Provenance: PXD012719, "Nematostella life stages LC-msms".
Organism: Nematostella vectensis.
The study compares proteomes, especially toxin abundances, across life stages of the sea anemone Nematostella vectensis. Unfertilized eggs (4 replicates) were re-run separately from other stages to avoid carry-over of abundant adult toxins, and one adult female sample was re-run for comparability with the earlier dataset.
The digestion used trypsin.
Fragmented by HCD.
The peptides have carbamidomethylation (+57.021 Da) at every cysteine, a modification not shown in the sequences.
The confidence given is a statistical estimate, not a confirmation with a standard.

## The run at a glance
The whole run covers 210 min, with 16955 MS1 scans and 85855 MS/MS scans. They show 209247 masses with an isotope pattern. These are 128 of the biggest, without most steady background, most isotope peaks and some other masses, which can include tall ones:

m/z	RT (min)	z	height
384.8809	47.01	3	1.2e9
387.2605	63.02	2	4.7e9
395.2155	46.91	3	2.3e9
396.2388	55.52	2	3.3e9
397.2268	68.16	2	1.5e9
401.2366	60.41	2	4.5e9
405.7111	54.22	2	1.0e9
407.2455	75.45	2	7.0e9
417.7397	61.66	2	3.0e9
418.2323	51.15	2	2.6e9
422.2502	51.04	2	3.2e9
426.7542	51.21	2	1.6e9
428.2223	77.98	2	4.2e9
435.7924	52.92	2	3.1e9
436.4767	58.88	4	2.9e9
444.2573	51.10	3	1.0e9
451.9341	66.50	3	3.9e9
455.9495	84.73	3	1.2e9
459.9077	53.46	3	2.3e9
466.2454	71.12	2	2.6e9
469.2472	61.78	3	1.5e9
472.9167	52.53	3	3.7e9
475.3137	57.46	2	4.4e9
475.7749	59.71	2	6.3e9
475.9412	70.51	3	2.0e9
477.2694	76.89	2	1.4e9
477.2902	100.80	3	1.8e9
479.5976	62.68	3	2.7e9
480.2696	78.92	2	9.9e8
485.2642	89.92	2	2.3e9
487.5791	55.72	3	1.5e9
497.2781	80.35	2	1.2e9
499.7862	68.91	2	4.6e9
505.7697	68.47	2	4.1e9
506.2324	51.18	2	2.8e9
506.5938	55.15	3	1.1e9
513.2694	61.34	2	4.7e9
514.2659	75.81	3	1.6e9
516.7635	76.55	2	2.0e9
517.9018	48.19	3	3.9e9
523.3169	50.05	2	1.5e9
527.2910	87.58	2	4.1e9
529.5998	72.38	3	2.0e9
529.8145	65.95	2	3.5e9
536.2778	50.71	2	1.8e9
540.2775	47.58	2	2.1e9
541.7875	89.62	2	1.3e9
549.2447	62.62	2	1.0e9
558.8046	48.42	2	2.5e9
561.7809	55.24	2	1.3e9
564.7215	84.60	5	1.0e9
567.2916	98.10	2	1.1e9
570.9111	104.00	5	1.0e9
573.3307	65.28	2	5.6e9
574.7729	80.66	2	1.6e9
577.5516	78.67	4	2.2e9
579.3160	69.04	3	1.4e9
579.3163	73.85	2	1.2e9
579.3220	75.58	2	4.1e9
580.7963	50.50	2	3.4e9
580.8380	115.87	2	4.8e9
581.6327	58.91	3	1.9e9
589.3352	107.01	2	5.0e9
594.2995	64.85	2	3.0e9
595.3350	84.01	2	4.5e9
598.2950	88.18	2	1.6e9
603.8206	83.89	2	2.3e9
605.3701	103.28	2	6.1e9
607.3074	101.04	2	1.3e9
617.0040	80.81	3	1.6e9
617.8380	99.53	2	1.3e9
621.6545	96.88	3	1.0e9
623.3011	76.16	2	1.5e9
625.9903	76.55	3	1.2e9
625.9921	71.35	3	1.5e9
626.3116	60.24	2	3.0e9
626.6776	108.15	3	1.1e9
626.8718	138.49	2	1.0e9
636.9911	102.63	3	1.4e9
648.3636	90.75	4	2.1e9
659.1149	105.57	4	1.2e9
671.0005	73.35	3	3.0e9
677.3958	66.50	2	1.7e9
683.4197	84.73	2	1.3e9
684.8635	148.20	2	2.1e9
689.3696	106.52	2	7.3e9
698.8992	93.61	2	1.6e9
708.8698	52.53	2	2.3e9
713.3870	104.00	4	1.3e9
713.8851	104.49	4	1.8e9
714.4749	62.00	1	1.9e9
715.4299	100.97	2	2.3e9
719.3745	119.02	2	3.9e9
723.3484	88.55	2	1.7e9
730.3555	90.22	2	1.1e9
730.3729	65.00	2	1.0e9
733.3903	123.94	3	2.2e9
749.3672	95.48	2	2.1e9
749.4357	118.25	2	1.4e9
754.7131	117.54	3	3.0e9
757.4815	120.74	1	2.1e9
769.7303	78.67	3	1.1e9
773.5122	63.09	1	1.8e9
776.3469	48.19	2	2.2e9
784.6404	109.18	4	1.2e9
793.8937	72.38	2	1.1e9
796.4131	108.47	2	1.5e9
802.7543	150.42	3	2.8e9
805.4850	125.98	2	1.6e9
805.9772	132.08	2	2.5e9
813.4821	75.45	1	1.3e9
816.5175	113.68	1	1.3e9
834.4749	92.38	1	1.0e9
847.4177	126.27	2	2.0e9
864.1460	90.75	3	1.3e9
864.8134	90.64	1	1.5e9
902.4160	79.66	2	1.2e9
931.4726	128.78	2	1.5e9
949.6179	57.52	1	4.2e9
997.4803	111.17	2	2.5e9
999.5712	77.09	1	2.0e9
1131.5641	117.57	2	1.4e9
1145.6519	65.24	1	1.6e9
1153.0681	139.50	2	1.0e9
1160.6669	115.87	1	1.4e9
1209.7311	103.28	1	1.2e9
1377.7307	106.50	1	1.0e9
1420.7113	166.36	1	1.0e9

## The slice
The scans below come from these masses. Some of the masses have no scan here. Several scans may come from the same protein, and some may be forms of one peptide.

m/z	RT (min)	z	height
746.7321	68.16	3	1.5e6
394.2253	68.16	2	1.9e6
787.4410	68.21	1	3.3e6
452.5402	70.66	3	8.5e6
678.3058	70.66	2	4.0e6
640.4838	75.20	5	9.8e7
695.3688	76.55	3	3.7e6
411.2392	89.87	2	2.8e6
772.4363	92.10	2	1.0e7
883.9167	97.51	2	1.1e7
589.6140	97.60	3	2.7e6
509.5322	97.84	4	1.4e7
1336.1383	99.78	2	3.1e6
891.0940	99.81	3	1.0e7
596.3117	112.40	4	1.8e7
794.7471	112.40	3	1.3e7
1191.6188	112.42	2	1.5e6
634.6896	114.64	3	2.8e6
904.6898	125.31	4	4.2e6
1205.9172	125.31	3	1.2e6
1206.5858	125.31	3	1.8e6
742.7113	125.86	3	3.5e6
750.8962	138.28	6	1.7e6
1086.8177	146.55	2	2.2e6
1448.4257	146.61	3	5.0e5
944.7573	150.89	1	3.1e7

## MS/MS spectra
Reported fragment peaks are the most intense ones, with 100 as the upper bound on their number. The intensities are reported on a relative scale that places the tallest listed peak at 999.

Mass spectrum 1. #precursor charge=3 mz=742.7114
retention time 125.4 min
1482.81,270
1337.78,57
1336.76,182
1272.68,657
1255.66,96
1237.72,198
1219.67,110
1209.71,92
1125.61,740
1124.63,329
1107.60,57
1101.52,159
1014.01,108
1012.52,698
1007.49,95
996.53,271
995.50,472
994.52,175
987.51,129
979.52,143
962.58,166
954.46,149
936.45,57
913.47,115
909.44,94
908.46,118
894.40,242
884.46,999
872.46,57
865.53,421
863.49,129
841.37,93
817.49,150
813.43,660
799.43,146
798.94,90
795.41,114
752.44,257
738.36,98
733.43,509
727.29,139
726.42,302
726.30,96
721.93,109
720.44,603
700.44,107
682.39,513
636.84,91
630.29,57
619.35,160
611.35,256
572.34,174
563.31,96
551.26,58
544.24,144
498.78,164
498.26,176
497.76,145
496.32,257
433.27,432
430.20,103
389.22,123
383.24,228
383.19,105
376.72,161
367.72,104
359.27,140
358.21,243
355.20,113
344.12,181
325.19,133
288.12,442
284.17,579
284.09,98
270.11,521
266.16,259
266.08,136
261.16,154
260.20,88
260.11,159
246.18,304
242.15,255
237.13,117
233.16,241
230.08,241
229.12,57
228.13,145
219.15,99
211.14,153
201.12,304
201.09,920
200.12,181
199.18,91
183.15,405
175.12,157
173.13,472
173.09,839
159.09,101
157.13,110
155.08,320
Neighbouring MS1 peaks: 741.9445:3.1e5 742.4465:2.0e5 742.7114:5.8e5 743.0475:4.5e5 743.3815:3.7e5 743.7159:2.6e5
Ion assignments: 284.17 is y2 +HK | 383.24 is y3 +V | 496.32 is y4 +I | 611.35 is y5 +D | 682.39 is y6 +A | 813.43 is y7 +M | 884.46 is y8 +A | 1012.52 is y9 +Q | 1125.61 is y10 +I | 563.31 is y10 2+ | 1272.68 is y11 +F | 636.84 is y11 2+ | 1482.81 is y13 +PI | 798.94 is y14 2+ +N | 913.47 is y16 2+ +ND | 201.09 is b2 +AE | 288.12 is b3 +S | 841.37 is b8 | 954.46 is b9 +I | 1101.52 is b10 +F | 266.16 is y2-H2O | 795.41 is y7-H2O | 994.52 is y9-H2O | 995.50 is y9-NH3 | 497.76 is y9-H2O 2+ | 1107.60 is y10-H2O | 1255.66 is y11-NH3 | 270.11 is b3-H2O | 383.19 is b4-H2O | 726.30 is b7-H2O | 727.29 is b7-NH3 | 936.45 is b9-H2O | 173.09 is a2 | 173.13 is SL-CO internal | 183.15 is PI-CO internal | 201.12 is SL internal | 211.14 is PI internal | 228.13 is LN internal | 229.12 is DI internal | 230.08 is ND internal | 233.16 is IF-CO internal | 237.13 is VH internal | 242.15 is IQ internal | 261.16 is IF internal | 325.19 is NPI internal | 344.12 is NDN internal | 358.21 is PIF internal | 389.22 is FIQ internal | 430.20 is SLND internal | 498.26 is y9-H2O 2+ isotope | 799.43 is y14 2+ isotope
Candidate: AESLNDNPIFIQAMADIVHK (0.99)

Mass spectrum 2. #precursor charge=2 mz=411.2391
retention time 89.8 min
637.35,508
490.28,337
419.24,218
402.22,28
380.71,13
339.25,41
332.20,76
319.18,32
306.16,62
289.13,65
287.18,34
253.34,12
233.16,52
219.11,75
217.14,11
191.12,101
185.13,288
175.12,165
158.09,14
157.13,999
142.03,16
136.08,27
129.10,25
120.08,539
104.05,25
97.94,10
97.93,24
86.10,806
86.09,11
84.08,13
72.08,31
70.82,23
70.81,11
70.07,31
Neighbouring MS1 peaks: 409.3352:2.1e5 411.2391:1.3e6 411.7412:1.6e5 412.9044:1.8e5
Ion assignments: 175.12 is y1 +R | 306.16 is y2 +M | 419.24 is y3 +L | 490.28 is y4 +A | 637.35 is y5 +F | 319.18 is y5 2+ | 185.13 is b2 +AL | 332.20 is b3 +F | 158.09 is y1-NH3 | 289.13 is y2-NH3 | 402.22 is y3-NH3 | 157.13 is a2 | 191.12 is FA-CO internal | 219.11 is FA internal | 86.10 is imm(L/I) | 104.05 is imm(M) | 120.08 is imm(F)
Candidate: ALFALMR (0.99)

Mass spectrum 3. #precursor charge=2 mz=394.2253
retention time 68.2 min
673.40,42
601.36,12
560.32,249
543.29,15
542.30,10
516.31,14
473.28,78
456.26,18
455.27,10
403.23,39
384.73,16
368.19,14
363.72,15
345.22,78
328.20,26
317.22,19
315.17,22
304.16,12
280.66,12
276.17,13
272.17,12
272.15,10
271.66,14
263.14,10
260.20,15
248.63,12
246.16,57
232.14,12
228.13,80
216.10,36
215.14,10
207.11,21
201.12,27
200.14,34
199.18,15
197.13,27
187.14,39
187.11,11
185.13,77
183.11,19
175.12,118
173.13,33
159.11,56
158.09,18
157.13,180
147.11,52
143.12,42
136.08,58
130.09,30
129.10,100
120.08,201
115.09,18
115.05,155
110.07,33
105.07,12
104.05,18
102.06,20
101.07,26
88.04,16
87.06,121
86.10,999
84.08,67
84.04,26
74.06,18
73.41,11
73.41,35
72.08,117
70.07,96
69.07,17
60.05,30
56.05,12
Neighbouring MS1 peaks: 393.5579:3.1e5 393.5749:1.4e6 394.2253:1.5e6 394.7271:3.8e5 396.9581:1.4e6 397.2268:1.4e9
Ion assignments: 175.12 is y1 +R | 246.16 is y2 +A | 345.22 is y3 +V | 473.28 is y4 +Q | 560.32 is y5 +S | 280.66 is y5 2+ | 228.13 is b2 +LN | 315.17 is b3 +S | 158.09 is y1-NH3 | 328.20 is y3-NH3 | 456.26 is y4-NH3 | 543.29 is y5-NH3 | 271.66 is y5-H2O 2+ | 272.15 is y5-NH3 2+ | 200.14 is a2 | 216.10 is SQ internal | 60.05 is imm(S) | 72.08 is imm(V) | 84.04 is imm(Q-NH3) | 86.10 is imm(L/I) | 87.06 is imm(N) | 101.07 is imm(Q)
Candidate: LNSQVAR (0.95)

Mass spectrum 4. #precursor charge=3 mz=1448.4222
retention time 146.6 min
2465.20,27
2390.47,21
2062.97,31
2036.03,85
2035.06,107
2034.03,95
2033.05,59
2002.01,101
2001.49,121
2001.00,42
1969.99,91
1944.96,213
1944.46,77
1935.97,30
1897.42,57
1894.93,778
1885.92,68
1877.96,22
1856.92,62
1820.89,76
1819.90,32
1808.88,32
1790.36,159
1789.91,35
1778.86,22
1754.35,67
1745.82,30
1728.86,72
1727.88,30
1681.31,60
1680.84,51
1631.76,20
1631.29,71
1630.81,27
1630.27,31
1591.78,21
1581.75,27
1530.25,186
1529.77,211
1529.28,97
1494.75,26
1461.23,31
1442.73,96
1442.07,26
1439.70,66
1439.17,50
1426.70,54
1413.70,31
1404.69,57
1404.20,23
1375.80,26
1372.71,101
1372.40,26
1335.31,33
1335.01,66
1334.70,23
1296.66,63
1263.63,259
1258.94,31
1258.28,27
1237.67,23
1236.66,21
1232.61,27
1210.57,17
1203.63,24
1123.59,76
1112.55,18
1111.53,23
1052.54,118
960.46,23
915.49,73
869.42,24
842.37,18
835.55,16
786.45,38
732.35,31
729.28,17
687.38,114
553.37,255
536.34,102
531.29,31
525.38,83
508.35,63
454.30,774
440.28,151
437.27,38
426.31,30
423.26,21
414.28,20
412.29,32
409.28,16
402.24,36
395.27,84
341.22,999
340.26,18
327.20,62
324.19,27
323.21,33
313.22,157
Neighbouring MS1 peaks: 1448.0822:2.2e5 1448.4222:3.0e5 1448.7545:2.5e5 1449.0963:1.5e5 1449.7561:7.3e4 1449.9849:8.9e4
Ion assignments: 402.24 is y3 +NIR | 531.29 is y4 +E | 687.38 is y6 +GV | 786.45 is y7 +V | 915.49 is y8 +E | 1052.54 is y9 +H | 1123.59 is y10 +A | 1236.66 is y11 +L | 1727.88 is y15 | 1856.92 is y16 +E | 1969.99 is y17 +I | 1232.61 is y21 2+ | 1404.20 is y24 2+ +ETL | 1529.28 is y26 2+ +HI | 1630.27 is y28 2+ +SD | 1680.84 is y29 2+ +T | 1754.35 is y30 2+ +F | 1894.93 is y33 2+ +PIA | 1944.46 is y34 2+ +V | 2001.00 is y35 2+ +L | 341.22 is b3 +NLL | 454.30 is b4 +L | 553.37 is b5 +V | 1745.82 is y30-NH3 2+ | 1885.92 is y33-H2O 2+ | 1935.97 is y34-NH3 2+ | 323.21 is b3-H2O | 324.19 is b3-NH3 | 437.27 is b4-NH3 | 536.34 is b5-NH3 | 313.22 is a3 | 426.31 is a4 | 525.38 is a5 | 1442.07 is parent-NH3 3+ | 340.26 is LLL internal | 1237.67 is y11 isotope | 1944.96 is y34 2+ isotope
Candidate: NLLLVPIAFTSDHIETLHELDIEYAQELAHEVGVENIR picked at isotope +2 (0.95)

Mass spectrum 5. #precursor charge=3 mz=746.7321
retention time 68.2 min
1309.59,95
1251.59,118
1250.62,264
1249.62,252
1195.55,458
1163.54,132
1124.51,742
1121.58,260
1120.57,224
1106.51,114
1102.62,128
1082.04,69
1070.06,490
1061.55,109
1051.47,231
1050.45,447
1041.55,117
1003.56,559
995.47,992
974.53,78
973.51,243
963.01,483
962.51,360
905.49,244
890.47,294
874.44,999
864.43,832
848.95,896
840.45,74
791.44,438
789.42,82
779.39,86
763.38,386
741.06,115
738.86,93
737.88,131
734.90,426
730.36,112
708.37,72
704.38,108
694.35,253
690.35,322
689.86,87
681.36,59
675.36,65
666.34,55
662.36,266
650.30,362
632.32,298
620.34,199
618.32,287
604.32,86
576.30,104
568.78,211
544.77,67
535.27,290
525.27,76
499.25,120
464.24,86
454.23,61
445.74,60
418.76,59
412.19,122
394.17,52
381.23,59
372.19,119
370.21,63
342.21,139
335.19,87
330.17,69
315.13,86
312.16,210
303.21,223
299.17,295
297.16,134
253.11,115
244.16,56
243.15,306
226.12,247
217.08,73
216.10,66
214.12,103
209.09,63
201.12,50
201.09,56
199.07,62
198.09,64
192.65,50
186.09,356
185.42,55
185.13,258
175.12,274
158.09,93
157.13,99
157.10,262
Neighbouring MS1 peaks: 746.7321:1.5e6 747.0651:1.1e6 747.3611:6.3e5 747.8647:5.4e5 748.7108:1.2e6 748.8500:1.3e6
Ion assignments: 175.12 is y1 +R | 303.21 is y2 +K | 576.30 is y5 +GSE | 690.35 is y6 +N | 789.42 is y7 +V | 890.47 is y8 +T | 445.74 is y8 2+ | 1003.56 is y9 +I | 1102.62 is y10 +V | 620.34 is y11 2+ +H | 734.90 is y13 2+ +TQ | 791.44 is y14 2+ +I | 848.95 is y15 2+ +D | 905.49 is y16 2+ +L | 962.51 is y17 2+ +N | 1041.55 is y19 2+ +GT | 1070.06 is y20 2+ +G | 157.10 is b2 +VG | 214.12 is b3 +G | 568.78 is b11 2+ | 618.32 is b12 2+ +V | 158.09 is y1-NH3 | 675.36 is y12-H2O 2+ | 840.45 is y15-NH3 2+ | 1061.55 is y20-NH3 2+ | 297.16 is b4-H2O | 412.19 is b5-NH3 | 525.27 is b6-NH3 | 666.34 is b13-NH3 2+ | 741.06 is parent-NH3 3+ | 198.09 is GGT-H2O internal | 216.10 is GGT internal | 312.16 is DIT-H2O internal | 330.17 is DIT internal | 372.19 is TVNG internal | 963.01 is y17 2+ isotope
Candidate: VGGTNLDITQHVITVNGSEKR (0.99)

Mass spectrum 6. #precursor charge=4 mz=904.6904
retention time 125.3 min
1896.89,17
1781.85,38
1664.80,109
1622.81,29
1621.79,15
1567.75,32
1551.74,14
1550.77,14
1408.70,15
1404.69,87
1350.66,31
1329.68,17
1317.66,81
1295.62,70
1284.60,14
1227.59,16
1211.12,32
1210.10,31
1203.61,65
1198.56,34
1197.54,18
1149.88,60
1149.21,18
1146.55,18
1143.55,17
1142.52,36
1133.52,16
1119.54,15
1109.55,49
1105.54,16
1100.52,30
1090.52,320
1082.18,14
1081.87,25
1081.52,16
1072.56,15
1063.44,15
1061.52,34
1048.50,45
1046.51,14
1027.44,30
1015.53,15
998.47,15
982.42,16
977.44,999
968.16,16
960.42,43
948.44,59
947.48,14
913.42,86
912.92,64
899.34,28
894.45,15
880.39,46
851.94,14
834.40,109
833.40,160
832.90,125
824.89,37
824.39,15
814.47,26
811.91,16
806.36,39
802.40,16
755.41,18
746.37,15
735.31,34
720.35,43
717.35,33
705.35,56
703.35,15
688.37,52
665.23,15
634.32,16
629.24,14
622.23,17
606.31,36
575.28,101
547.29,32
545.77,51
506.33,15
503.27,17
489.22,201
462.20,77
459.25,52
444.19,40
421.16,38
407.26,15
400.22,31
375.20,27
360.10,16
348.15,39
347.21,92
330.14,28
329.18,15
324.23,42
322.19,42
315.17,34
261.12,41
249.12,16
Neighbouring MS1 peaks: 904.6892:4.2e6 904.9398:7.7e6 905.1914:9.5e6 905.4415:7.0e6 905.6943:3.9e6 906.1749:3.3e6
Ion assignments: 322.19 is y2 +FR | 459.25 is y3 +H | 606.31 is y4 +F | 720.35 is y5 +N | 880.39 is y6 +C | 977.44 is y7 +P | 489.22 is y7 2+ | 1090.52 is y8 +L | 545.77 is y8 2+ | 1203.61 is y9 +I | 1317.66 is y10 +N | 1404.69 is y11 +S | 1567.75 is y12 +Y | 1664.80 is y13 +P | 832.90 is y13 2+ | 912.92 is y14 2+ +C | 948.44 is y15 2+ +A | 1048.50 is y17 2+ +TV | 1210.10 is y20 2+ +PII | 1149.21 is y29 3+ | 375.20 is b4 | 982.42 is b9 | 1197.54 is b11 +SK | 960.42 is y7-NH3 | 824.39 is y13-NH3 2+ | 802.40 is b15-H2O 2+ | 851.94 is b16-H2O 2+ | 1198.56 is b22-NH3 2+ | 347.21 is a4 | 249.12 is FT internal | 261.12 is PY internal | 315.17 is SNI internal | 324.23 is PII internal | 330.14 is PYS-H2O internal | 348.15 is PYS internal | 360.10 is DED internal | 421.16 is CPY internal | 462.20 is PYSN internal | 575.28 is PYSNI internal | 688.37 is PYSNIL internal | 833.40 is y13 2+ isotope | 913.42 is y14 2+ isotope
Candidate: AVGFTDEDFSKPIITVACPYSNILPCNFHFR (0.99)

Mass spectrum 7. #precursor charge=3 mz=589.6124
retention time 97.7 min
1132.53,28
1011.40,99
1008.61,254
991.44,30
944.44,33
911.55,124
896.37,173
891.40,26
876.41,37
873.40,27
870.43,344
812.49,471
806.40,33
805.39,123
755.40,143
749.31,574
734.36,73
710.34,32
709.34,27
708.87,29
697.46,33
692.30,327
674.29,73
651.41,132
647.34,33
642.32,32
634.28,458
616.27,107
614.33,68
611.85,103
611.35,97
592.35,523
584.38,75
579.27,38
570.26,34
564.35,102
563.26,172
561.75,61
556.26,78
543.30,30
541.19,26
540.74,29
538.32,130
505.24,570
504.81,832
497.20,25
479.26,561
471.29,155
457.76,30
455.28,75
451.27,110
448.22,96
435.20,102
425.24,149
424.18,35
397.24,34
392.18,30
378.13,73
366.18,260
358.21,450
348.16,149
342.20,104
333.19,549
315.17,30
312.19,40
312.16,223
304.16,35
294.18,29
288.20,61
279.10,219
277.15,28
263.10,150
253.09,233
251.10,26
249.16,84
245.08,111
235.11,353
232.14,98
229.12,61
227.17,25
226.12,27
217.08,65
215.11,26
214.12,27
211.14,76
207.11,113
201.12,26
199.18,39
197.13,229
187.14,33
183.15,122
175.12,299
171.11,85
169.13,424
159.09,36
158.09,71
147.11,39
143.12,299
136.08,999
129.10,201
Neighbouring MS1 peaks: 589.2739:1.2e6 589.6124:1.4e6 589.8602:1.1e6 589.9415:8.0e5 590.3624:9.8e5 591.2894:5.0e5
Ion assignments: 175.12 is y1 +R | 304.16 is y2 +E | 435.20 is y3 +M | 563.26 is y4 +Q | 692.30 is y5 +E | 805.39 is y6 +I | 876.41 is y7 +A | 991.44 is y8 +D | 235.11 is b2 +YA | 647.34 is b6 | 891.40 is b8 +ED | 158.09 is y1-NH3 | 674.29 is y5-H2O | 873.40 is b8-H2O | 944.44 is b9-H2O | 207.11 is a2 | 136.08 is imm(Y)
Candidate: YATPLTEDAIEQMER (0.99)
Apparently also in the isolation window: AVPVDLLLPNK, charge 2, m/z 589.86; its peaks: 147.11 is y1 | 171.11 is b2 | 358.21 is y3 | 471.29 is y4 | 584.38 is y5 | 697.46 is y6 | 812.49 is y7 | 911.55 is y8 | 1008.61 is y9

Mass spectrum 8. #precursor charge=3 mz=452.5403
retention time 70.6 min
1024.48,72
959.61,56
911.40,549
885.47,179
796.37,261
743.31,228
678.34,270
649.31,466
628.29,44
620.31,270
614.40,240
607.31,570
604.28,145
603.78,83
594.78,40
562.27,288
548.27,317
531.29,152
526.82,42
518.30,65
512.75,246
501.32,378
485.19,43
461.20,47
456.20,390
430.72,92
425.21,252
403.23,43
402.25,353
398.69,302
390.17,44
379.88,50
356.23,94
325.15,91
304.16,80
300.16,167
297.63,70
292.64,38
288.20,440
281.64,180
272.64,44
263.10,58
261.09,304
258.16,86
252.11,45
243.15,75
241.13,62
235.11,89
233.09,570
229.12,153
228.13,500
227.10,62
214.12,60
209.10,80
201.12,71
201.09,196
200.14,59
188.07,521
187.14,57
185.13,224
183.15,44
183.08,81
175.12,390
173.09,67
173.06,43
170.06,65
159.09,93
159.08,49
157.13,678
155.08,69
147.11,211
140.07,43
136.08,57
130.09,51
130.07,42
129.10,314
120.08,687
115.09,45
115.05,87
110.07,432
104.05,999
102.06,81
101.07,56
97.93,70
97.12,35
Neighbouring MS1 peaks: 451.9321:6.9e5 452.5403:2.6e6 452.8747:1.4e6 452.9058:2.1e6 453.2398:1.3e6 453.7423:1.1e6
Ion assignments: 175.12 is y1 +R | 425.21 is y3 +SY | 562.27 is y4 +H | 281.64 is y4 2+ | 649.31 is y5 +S | 325.15 is y5 2+ | 796.37 is y6 +F | 398.69 is y6 2+ | 911.40 is y7 +D | 456.20 is y7 2+ | 1024.48 is y8 +L | 512.75 is y8 2+ | 548.27 is y9 2+ +A | 261.09 is b2 +ME | 272.64 is y4-H2O 2+ | 603.78 is y10-H2O 2+ | 604.28 is y10-NH3 2+ | 233.09 is a2 | 157.13 is AL-CO internal | 173.09 is EA-CO internal | 183.08 is EA-H2O internal | 185.13 is AL internal | 201.09 is EA internal | 201.12 is LD-CO internal | 229.12 is LD internal | 235.11 is FS internal | 263.10 is DF internal | 300.16 is ALD internal | 102.06 is imm(E) | 104.05 is imm(M) | 110.07 is imm(H) | 120.08 is imm(F) | 136.08 is imm(Y)
Candidate: MEALDFSHSYR (0.99)

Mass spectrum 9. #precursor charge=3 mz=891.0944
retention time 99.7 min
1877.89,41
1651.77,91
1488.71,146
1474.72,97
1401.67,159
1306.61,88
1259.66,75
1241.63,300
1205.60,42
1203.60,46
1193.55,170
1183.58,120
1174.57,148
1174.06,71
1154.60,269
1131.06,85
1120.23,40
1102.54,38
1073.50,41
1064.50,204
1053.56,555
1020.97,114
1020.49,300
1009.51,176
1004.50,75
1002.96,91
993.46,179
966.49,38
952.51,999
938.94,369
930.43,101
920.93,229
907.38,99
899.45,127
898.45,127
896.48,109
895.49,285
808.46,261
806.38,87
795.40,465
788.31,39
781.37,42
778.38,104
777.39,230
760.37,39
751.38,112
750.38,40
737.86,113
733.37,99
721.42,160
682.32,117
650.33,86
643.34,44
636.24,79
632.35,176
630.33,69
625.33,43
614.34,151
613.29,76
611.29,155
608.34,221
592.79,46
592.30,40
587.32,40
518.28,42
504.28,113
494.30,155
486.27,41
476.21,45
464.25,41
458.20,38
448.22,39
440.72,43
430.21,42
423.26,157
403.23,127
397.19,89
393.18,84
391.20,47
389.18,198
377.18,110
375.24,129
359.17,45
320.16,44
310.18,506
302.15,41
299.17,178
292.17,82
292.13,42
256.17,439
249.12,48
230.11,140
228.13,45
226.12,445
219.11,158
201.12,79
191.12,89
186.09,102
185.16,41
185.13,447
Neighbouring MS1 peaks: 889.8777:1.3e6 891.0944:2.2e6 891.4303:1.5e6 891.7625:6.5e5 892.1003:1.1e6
Ion assignments: 310.18 is y2 +YK | 423.26 is y3 +I | 494.30 is y4 +A | 608.34 is y5 +N | 721.42 is y6 +I | 808.46 is y7 +S | 895.49 is y8 +S | 952.51 is y9 +G | 1053.56 is y10 +T | 1154.60 is y11 +T | 1241.63 is y12 +S | 1401.67 is y13 +C | 1488.71 is y14 +S | 1651.77 is y15 +Y | 938.94 is y17 2+ +PQ | 185.13 is b2 +AI | 256.17 is b3 +A | 403.23 is b4 +F | 504.28 is b5 +T | 632.35 is b6 +Q | 795.40 is b7 +Y | 1183.58 is b10 +PQY | 292.17 is y2-H2O | 518.28 is y10-H2O 2+ | 930.43 is y17-NH3 2+ | 486.27 is b5-H2O | 614.34 is b6-H2O | 777.39 is b7-H2O | 778.38 is b7-NH3 | 375.24 is a4 | 186.09 is NA internal | 191.12 is AF-CO internal | 201.12 is SI internal | 219.11 is AF internal | 226.12 is PQ internal | 228.13 is IN internal | 230.11 is TQ internal | 249.12 is FT internal | 292.13 is QY internal | 299.17 is INA internal | 302.15 is AFT-H2O internal | 320.16 is AFT internal | 359.17 is FTQ-H2O internal | 377.18 is FTQ internal | 389.18 is QYP internal | 393.18 is TQY internal | 448.22 is AFTQ internal | 476.21 is PQYS internal | 636.24 is PQYSC internal
Candidate: AIAFTQYPQYSCSTTGSSINAIYK (0.99)

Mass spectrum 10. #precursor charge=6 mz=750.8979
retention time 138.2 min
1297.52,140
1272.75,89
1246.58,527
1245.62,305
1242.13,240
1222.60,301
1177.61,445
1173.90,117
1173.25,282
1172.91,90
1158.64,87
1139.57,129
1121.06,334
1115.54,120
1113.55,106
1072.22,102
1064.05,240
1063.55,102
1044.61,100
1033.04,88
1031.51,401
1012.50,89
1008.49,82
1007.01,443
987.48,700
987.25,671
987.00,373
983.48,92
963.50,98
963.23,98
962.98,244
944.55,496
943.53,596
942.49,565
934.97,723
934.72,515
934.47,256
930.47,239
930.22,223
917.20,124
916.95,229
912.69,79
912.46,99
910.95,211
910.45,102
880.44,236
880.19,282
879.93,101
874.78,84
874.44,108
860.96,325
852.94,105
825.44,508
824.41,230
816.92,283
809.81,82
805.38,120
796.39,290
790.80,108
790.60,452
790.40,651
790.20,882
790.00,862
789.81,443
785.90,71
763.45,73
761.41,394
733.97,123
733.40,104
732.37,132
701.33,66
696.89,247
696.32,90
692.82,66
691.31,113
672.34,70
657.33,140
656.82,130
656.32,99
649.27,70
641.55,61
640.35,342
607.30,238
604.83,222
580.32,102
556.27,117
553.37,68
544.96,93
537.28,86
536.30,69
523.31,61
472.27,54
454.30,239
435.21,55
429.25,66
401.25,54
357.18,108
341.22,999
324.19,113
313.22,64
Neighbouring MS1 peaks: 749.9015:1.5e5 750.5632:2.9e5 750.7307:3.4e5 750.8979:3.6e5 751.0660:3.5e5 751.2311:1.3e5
Ion assignments: 536.30 is y9 2+ | 604.83 is y10 2+ +H | 640.35 is y11 2+ +A | 696.89 is y12 2+ +L | 761.41 is y13 2+ +E | 825.44 is y14 2+ +Q | 860.96 is y15 2+ +A | 942.49 is y16 2+ +Y | 1007.01 is y17 2+ +E | 1063.55 is y18 2+ +I | 1121.06 is y19 2+ +D | 1177.61 is y20 2+ +L | 1242.13 is y21 2+ +E | 1172.91 is y30 3+ | 1245.62 is y32 3+ +AF | 341.22 is b3 +NLL | 454.30 is b4 +L | 553.37 is b5 +V | 816.92 is y14-NH3 2+ | 324.19 is b3-NH3 | 1064.05 is b19-NH3 2+ | 313.22 is a3 | 357.18 is ENI internal | 429.25 is PIAF internal | 1173.25 is y30 3+ isotope
Candidate: NLLLVPIAFTSDHIETLHELDIEYAQELAHEVGVENIRR picked at isotope +3 (0.90)

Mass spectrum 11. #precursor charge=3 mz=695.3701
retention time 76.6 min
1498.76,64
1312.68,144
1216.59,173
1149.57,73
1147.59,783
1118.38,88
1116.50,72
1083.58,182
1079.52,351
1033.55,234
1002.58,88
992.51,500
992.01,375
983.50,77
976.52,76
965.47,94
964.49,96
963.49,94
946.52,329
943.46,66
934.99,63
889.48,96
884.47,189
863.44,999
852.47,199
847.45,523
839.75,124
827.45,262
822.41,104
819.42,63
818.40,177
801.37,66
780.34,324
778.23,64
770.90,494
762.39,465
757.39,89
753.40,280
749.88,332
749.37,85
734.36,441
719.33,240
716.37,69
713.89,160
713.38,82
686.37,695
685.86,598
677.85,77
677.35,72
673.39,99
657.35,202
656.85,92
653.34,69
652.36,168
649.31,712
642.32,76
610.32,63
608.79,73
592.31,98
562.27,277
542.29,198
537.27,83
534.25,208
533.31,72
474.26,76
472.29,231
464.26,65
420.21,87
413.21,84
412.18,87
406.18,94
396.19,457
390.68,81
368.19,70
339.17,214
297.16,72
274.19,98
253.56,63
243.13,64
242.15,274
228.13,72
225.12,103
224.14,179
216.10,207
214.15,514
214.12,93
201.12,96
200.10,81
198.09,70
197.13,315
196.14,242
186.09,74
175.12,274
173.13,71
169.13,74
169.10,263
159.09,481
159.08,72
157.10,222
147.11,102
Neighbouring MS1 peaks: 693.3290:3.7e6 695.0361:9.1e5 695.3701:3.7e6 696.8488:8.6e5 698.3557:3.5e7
Ion assignments: 147.11 is y1 +K | 420.21 is y4 +GSE | 534.25 is y5 +N | 734.36 is y7 +TV | 847.45 is y8 +I | 946.52 is y9 +V | 1083.58 is y10 +H | 1312.68 is y12 +TQ | 656.85 is y12 2+ | 713.38 is y13 2+ +I | 770.90 is y14 2+ +D | 827.45 is y15 2+ +L | 884.47 is y16 2+ +N | 934.99 is y17 2+ +T | 963.49 is y18 2+ +G | 992.01 is y19 2+ +G | 157.10 is b2 +VG | 214.12 is b3 +G | 542.29 is b6 +TNL | 762.39 is y14-NH3 2+ | 983.50 is y19-NH3 2+ | 297.16 is b4-H2O | 412.18 is b5-NH3 | 198.09 is GGT-H2O internal | 216.10 is GGT internal | 657.35 is y12 2+ isotope | 713.89 is y13 2+ isotope | 992.51 is y19 2+ isotope
Candidate: VGGTNLDITQHVITVNGSEK picked at isotope +2 (0.99)

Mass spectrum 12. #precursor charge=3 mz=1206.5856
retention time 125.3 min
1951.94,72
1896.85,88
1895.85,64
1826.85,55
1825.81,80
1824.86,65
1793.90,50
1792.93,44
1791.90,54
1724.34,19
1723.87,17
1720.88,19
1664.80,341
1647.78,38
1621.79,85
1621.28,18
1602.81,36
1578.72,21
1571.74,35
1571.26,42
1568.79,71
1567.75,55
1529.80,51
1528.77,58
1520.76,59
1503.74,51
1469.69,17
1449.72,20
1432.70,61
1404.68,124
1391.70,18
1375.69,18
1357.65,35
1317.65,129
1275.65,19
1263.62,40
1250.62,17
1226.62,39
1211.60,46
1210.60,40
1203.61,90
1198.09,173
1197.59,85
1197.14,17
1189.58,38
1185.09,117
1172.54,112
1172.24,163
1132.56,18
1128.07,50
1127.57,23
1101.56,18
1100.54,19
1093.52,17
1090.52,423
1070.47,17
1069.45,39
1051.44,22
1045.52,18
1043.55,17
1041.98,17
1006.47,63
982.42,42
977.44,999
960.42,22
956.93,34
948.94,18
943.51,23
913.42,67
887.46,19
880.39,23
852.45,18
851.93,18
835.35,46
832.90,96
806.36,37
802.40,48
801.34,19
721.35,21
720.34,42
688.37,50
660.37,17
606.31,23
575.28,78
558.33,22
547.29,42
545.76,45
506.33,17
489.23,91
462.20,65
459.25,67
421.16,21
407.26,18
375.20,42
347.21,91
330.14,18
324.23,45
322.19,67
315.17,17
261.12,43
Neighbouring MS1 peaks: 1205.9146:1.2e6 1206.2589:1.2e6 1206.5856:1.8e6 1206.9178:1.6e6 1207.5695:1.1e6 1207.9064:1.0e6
Ion assignments: 322.19 is y2 +FR | 459.25 is y3 +H | 606.31 is y4 +F | 880.39 is y6 +CN | 977.44 is y7 +P | 489.23 is y7 2+ | 1090.52 is y8 +L | 545.76 is y8 2+ | 1203.61 is y9 +I | 1317.65 is y10 +N | 1404.68 is y11 +S | 1567.75 is y12 +Y | 1664.80 is y13 +P | 832.90 is y13 2+ | 1895.85 is y15 +AC | 1621.28 is y27 2+ | 375.20 is b4 | 835.35 is b8 | 982.42 is b9 +F | 1069.45 is b10 +S | 1520.76 is b14 | 1621.79 is b15 +T | 1720.88 is b16 +V | 1791.90 is b17 +A | 1951.94 is b18 +C | 1263.62 is b23 2+ | 1647.78 is b29 2+ | 960.42 is y7-NH3 | 1051.44 is b10-H2O | 1503.74 is b14-NH3 | 802.40 is b15-H2O 2+ | 851.93 is b16-H2O 2+ | 887.46 is b17-H2O 2+ | 347.21 is a4 | 261.12 is PY internal | 315.17 is SNI internal | 324.23 is PII internal | 462.20 is PYSN internal | 575.28 is PYSNI internal | 688.37 is PYSNIL internal | 1896.85 is y15 isotope
Candidate: AVGFTDEDFSKPIITVACPYSNILPCNFHFR picked at isotope +2 (0.99)

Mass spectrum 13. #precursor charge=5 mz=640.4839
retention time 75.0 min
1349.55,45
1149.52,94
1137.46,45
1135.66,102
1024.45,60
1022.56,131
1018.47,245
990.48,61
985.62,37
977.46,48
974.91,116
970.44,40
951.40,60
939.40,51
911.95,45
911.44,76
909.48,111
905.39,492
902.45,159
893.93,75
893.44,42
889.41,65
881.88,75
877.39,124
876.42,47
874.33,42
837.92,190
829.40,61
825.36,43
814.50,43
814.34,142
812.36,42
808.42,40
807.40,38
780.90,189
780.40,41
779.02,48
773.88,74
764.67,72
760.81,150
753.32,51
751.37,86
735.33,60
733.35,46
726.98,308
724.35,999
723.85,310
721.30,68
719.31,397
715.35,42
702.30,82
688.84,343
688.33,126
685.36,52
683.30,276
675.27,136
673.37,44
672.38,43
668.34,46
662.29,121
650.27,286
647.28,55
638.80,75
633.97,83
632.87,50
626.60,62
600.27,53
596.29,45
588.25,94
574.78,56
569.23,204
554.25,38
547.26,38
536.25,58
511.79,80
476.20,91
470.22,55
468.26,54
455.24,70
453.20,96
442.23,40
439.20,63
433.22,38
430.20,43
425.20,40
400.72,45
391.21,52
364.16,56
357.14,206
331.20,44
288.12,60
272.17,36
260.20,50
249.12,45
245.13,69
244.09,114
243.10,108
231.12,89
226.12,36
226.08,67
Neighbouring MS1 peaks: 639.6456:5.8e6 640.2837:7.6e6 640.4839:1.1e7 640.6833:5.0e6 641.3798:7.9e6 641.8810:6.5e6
Ion assignments: 977.46 is y8 | 245.13 is b2 +FP | 905.39 is b8 | 1018.47 is b9 +L | 877.39 is a8 | 990.48 is a9
Candidate: FPEATTEELLQNNDDCAICWDNMGKAR (0.60)

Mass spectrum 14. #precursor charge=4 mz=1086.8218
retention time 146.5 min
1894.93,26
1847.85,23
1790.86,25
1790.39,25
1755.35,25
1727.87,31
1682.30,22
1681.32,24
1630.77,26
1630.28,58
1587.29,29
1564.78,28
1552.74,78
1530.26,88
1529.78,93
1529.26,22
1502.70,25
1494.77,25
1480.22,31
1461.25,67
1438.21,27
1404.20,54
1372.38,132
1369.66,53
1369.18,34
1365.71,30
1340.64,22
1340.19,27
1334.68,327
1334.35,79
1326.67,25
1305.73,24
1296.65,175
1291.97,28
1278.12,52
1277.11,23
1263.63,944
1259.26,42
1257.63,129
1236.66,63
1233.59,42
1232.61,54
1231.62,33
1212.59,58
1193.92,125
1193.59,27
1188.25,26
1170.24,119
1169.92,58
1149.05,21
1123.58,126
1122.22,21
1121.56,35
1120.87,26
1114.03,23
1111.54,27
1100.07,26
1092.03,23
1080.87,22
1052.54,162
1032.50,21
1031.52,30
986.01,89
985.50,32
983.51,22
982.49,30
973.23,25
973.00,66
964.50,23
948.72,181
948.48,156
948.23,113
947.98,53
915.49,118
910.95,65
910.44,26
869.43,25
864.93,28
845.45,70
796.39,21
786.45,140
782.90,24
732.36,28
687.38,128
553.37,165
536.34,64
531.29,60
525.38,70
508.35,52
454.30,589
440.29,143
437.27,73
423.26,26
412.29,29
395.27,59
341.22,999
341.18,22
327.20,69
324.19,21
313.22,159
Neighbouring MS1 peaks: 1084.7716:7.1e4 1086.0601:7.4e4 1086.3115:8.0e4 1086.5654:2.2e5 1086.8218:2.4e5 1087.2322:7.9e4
Ion assignments: 531.29 is y4 | 687.38 is y6 +GV | 786.45 is y7 +V | 915.49 is y8 +E | 1052.54 is y9 +H | 1123.58 is y10 +A | 1236.66 is y11 +L | 1365.71 is y12 +E | 782.90 is y14 2+ +AQ | 1727.87 is y15 +Y | 985.50 is y17 2+ +IE | 1232.61 is y21 2+ | 1404.20 is y24 2+ +ETL | 1529.26 is y26 2+ +HI | 1630.28 is y28 2+ +SD | 1120.87 is y29 3+ +T | 1169.92 is y30 3+ +F | 1193.59 is y31 3+ +A | 1894.93 is y33 2+ +PI | 1263.63 is y33 3+ | 1296.65 is y34 3+ +V | 1334.35 is y35 3+ +L | 341.22 is b3 +NLL | 454.30 is b4 +L | 553.37 is b5 +V | 324.19 is b3-NH3 | 437.27 is b4-NH3 | 536.34 is b5-NH3 | 313.22 is a3 | 525.38 is a5 | 986.01 is y17 2+ isotope | 1193.92 is y31 3+ isotope | 1334.68 is y35 3+ isotope
Candidate: NLLLVPIAFTSDHIETLHELDIEYAQELAHEVGVENIR picked at isotope +3 (0.99)

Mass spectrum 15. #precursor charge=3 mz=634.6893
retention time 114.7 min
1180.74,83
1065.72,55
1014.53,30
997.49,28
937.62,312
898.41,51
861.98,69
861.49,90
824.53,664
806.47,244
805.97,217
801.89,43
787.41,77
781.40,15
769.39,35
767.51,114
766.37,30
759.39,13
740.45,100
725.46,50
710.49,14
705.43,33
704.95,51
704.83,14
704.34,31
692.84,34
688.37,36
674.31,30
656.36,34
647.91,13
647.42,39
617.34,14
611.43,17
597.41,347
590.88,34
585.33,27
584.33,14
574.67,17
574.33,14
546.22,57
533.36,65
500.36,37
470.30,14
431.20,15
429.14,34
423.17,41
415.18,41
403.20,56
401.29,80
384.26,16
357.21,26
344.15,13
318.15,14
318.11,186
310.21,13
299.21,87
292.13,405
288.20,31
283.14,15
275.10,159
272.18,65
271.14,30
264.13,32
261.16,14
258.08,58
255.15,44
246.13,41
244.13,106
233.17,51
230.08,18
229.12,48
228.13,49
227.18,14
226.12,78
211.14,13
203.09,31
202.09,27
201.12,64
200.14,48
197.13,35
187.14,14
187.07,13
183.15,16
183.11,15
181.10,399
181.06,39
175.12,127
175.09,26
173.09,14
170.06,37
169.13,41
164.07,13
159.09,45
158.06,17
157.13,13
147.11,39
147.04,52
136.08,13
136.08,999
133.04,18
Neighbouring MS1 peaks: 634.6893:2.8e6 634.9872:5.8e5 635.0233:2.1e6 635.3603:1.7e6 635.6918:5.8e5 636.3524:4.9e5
Ion assignments: 175.12 is y1 +R | 288.20 is y2 +L | 401.29 is y3 +L | 500.36 is y4 +V | 597.41 is y5 +P | 299.21 is y5 2+ | 710.49 is y6 +L | 767.51 is y7 +G | 384.26 is y7 2+ | 824.53 is y8 +G | 937.62 is y9 +I | 1065.72 is y10 +K | 533.36 is y10 2+ | 1180.74 is y11 +D | 590.88 is y11 2+ | 647.42 is y12 2+ +I | 740.45 is y14 2+ +AD | 805.97 is y15 2+ +M | 292.13 is b2 +YQ | 423.17 is b3 +M | 861.49 is y16-NH3 2+ | 275.10 is b2-NH3 | 692.84 is b13-H2O 2+ | 264.13 is a2 | 169.13 is PV-CO internal | 175.09 is MA-CO internal | 183.15 is LP-CO internal | 187.07 is AD internal | 197.13 is PV internal | 201.12 is DI-CO internal | 203.09 is MA internal | 211.14 is LP internal | 227.18 is LL internal | 228.13 is IGG internal | 229.12 is DI internal | 244.13 is DK internal | 310.21 is LPV internal | 318.11 is MAD internal | 344.15 is DID internal | 357.21 is IDK internal | 415.18 is ADID internal | 431.20 is MADI internal | 470.30 is IDKI internal | 136.08 is imm(Y) | 806.47 is y15 2+ isotope
Candidate: YQMADIDKIGGLPVLLR (0.99)

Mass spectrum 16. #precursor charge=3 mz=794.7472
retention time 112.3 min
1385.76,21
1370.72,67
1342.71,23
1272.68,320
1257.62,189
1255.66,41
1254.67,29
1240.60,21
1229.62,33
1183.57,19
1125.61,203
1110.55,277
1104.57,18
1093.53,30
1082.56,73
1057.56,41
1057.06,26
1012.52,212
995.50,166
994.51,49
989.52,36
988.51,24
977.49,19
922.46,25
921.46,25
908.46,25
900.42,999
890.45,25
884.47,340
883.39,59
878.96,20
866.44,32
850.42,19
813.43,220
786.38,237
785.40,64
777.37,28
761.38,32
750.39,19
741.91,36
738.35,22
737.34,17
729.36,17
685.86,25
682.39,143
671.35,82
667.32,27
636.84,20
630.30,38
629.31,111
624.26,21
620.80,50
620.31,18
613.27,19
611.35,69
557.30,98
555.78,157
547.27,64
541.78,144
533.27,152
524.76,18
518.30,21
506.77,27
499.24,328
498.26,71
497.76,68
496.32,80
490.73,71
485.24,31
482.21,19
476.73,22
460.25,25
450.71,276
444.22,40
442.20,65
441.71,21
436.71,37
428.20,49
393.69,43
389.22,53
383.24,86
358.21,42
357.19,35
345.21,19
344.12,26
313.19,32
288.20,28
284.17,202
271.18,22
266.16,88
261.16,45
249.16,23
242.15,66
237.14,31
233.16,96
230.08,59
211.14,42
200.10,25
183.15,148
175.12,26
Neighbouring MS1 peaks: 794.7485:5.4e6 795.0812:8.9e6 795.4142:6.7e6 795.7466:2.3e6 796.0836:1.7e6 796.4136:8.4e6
Relative to scan 1, this peptide measures about 156.11 Da heavier. Recurring here: that scan's y5, y6, y7, y8, y9, y10, y11 and y11 2+. Shifted by that mass: that scan's b2 to 357.19 (b3 here), b3 to 444.22 (b4 here), b9 to 1110.55 (b10 here), b10 to 1257.62 (b11 here).
Ion assignments: 284.17 is y2 +HK | 383.24 is y3 +V | 496.32 is y4 +I | 611.35 is y5 +D | 682.39 is y6 +A | 813.43 is y7 +M | 884.47 is y8 +A | 1012.52 is y9 +Q | 506.77 is y9 2+ | 1125.61 is y10 +I | 1272.68 is y11 +F | 636.84 is y11 2+ | 1385.76 is y12 +I | 741.91 is y13 2+ +P | 357.19 is b3 +RAE | 444.22 is b4 +S | 557.30 is b5 +L | 671.35 is b6 +N | 786.38 is b7 +D | 393.69 is b7 2+ | 900.42 is b8 +N | 450.71 is b8 2+ | 499.24 is b9 2+ +P | 1110.55 is b10 +I | 555.78 is b10 2+ | 1257.62 is b11 +F | 629.31 is b11 2+ | 1370.72 is b12 +I | 685.86 is b12 2+ | 785.40 is b14 2+ +QA | 266.16 is y2-H2O | 994.51 is y9-H2O | 995.50 is y9-NH3 | 497.76 is y9-H2O 2+ | 498.26 is y9-NH3 2+ | 1254.67 is y11-H2O | 1255.66 is y11-NH3 | 883.39 is b8-NH3 | 441.71 is b8-H2O 2+ | 442.20 is b8-NH3 2+ | 490.73 is b9-NH3 2+ | 1093.53 is b10-NH3 | 547.27 is b10-NH3 2+ | 1240.60 is b11-NH3 | 620.31 is b11-H2O 2+ | 620.80 is b11-NH3 2+ | 1082.56 is a10 | 1229.62 is a11 | 1342.71 is a12 | 183.15 is PI-CO internal | 200.10 is QA internal | 211.14 is PI internal | 230.08 is ND internal | 233.16 is IF-CO internal | 237.14 is VH internal | 242.15 is IQ internal | 261.16 is IF internal | 313.19 is IQA internal | 344.12 is NDN internal | 358.21 is PIF internal | 389.22 is FIQ internal | 460.25 is FIQA internal
Candidate: RAESLNDNPIFIQAMADIVHK (0.99)

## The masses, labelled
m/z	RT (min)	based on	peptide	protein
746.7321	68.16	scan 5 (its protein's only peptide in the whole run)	VGGTNLDITQHVITVNGSEKR	RNA helicase (J7GY52) (rests on one peptide)
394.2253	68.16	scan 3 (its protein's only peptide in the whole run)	LNSQVAR	Folate receptor-like domain-containing protein (A7RFR7) (rests on one peptide)
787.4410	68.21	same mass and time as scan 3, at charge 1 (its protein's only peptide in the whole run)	LNSQVAR	Folate receptor-like domain-containing protein (A7RFR7) (rests on one peptide)
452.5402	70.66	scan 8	MEALDFSHSYR	Ferrochelatase (A7S629)
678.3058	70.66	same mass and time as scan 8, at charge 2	MEALDFSHSYR	Ferrochelatase (A7S629)
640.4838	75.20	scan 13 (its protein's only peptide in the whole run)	FPEATTEELLQNNDDCAICWDNMGKAR (uncertain)	RING-type E3 ubiquitin transferase (A7SP29), if the peptide is right (rests on one peptide)
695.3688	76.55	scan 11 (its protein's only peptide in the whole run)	VGGTNLDITQHVITVNGSEK picked at isotope +2	RNA helicase (J7GY52) (rests on one peptide)
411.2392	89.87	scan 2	ALFALMR	dihydroxy-acid dehydratase (A7RMM9)
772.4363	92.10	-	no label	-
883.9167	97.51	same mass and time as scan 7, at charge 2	YATPLTEDAIEQMER	Ferrochelatase (A7S629)
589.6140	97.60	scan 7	YATPLTEDAIEQMER	Ferrochelatase (A7S629)
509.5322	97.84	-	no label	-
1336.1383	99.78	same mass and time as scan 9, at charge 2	AIAFTQYPQYSCSTTGSSINAIYK	Ferrochelatase (A7S629)
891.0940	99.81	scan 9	AIAFTQYPQYSCSTTGSSINAIYK	Ferrochelatase (A7S629)
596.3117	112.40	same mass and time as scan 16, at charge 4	RAESLNDNPIFIQAMADIVHK	Ferrochelatase (A7S629)
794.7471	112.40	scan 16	RAESLNDNPIFIQAMADIVHK	Ferrochelatase (A7S629)
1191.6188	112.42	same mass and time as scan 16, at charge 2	RAESLNDNPIFIQAMADIVHK	Ferrochelatase (A7S629)
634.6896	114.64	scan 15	YQMADIDKIGGLPVLLR	dihydroxy-acid dehydratase (A7RMM9)
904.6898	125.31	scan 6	AVGFTDEDFSKPIITVACPYSNILPCNFHFR	dihydroxy-acid dehydratase (A7RMM9)
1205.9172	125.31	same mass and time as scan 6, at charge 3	AVGFTDEDFSKPIITVACPYSNILPCNFHFR	dihydroxy-acid dehydratase (A7RMM9)
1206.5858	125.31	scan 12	AVGFTDEDFSKPIITVACPYSNILPCNFHFR picked at isotope +2	dihydroxy-acid dehydratase (A7RMM9)
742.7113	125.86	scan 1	AESLNDNPIFIQAMADIVHK	Ferrochelatase (A7S629)
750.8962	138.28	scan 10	NLLLVPIAFTSDHIETLHELDIEYAQELAHEVGVENIRR picked at isotope +3	Ferrochelatase (A7S629)
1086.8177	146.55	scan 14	NLLLVPIAFTSDHIETLHELDIEYAQELAHEVGVENIR picked at isotope +3	Ferrochelatase (A7S629)
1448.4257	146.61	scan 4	NLLLVPIAFTSDHIETLHELDIEYAQELAHEVGVENIR picked at isotope +2	Ferrochelatase (A7S629)
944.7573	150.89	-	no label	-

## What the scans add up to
- Scans 1, 4, 7, 8, 9, 10, 14 and 16: 7 peptides of Ferrochelatase (NEMVEDRAFT_v1g186132, A7S629). These scans cover residues 149-163, 169-192, 272-282 and 313-371 of its 407 residues.
- Scans 2, 6, 12 and 15: 3 peptides of dihydroxy-acid dehydratase (NEMVEDRAFT_v1g239399, A7RMM9). These scans cover residues 16-46, 236-242 and 311-327 of its 557 residues.
- Scans 5 and 11: 2 peptides of RNA helicase (J7GY52). These scans cover residues 664-684 of its 906 residues.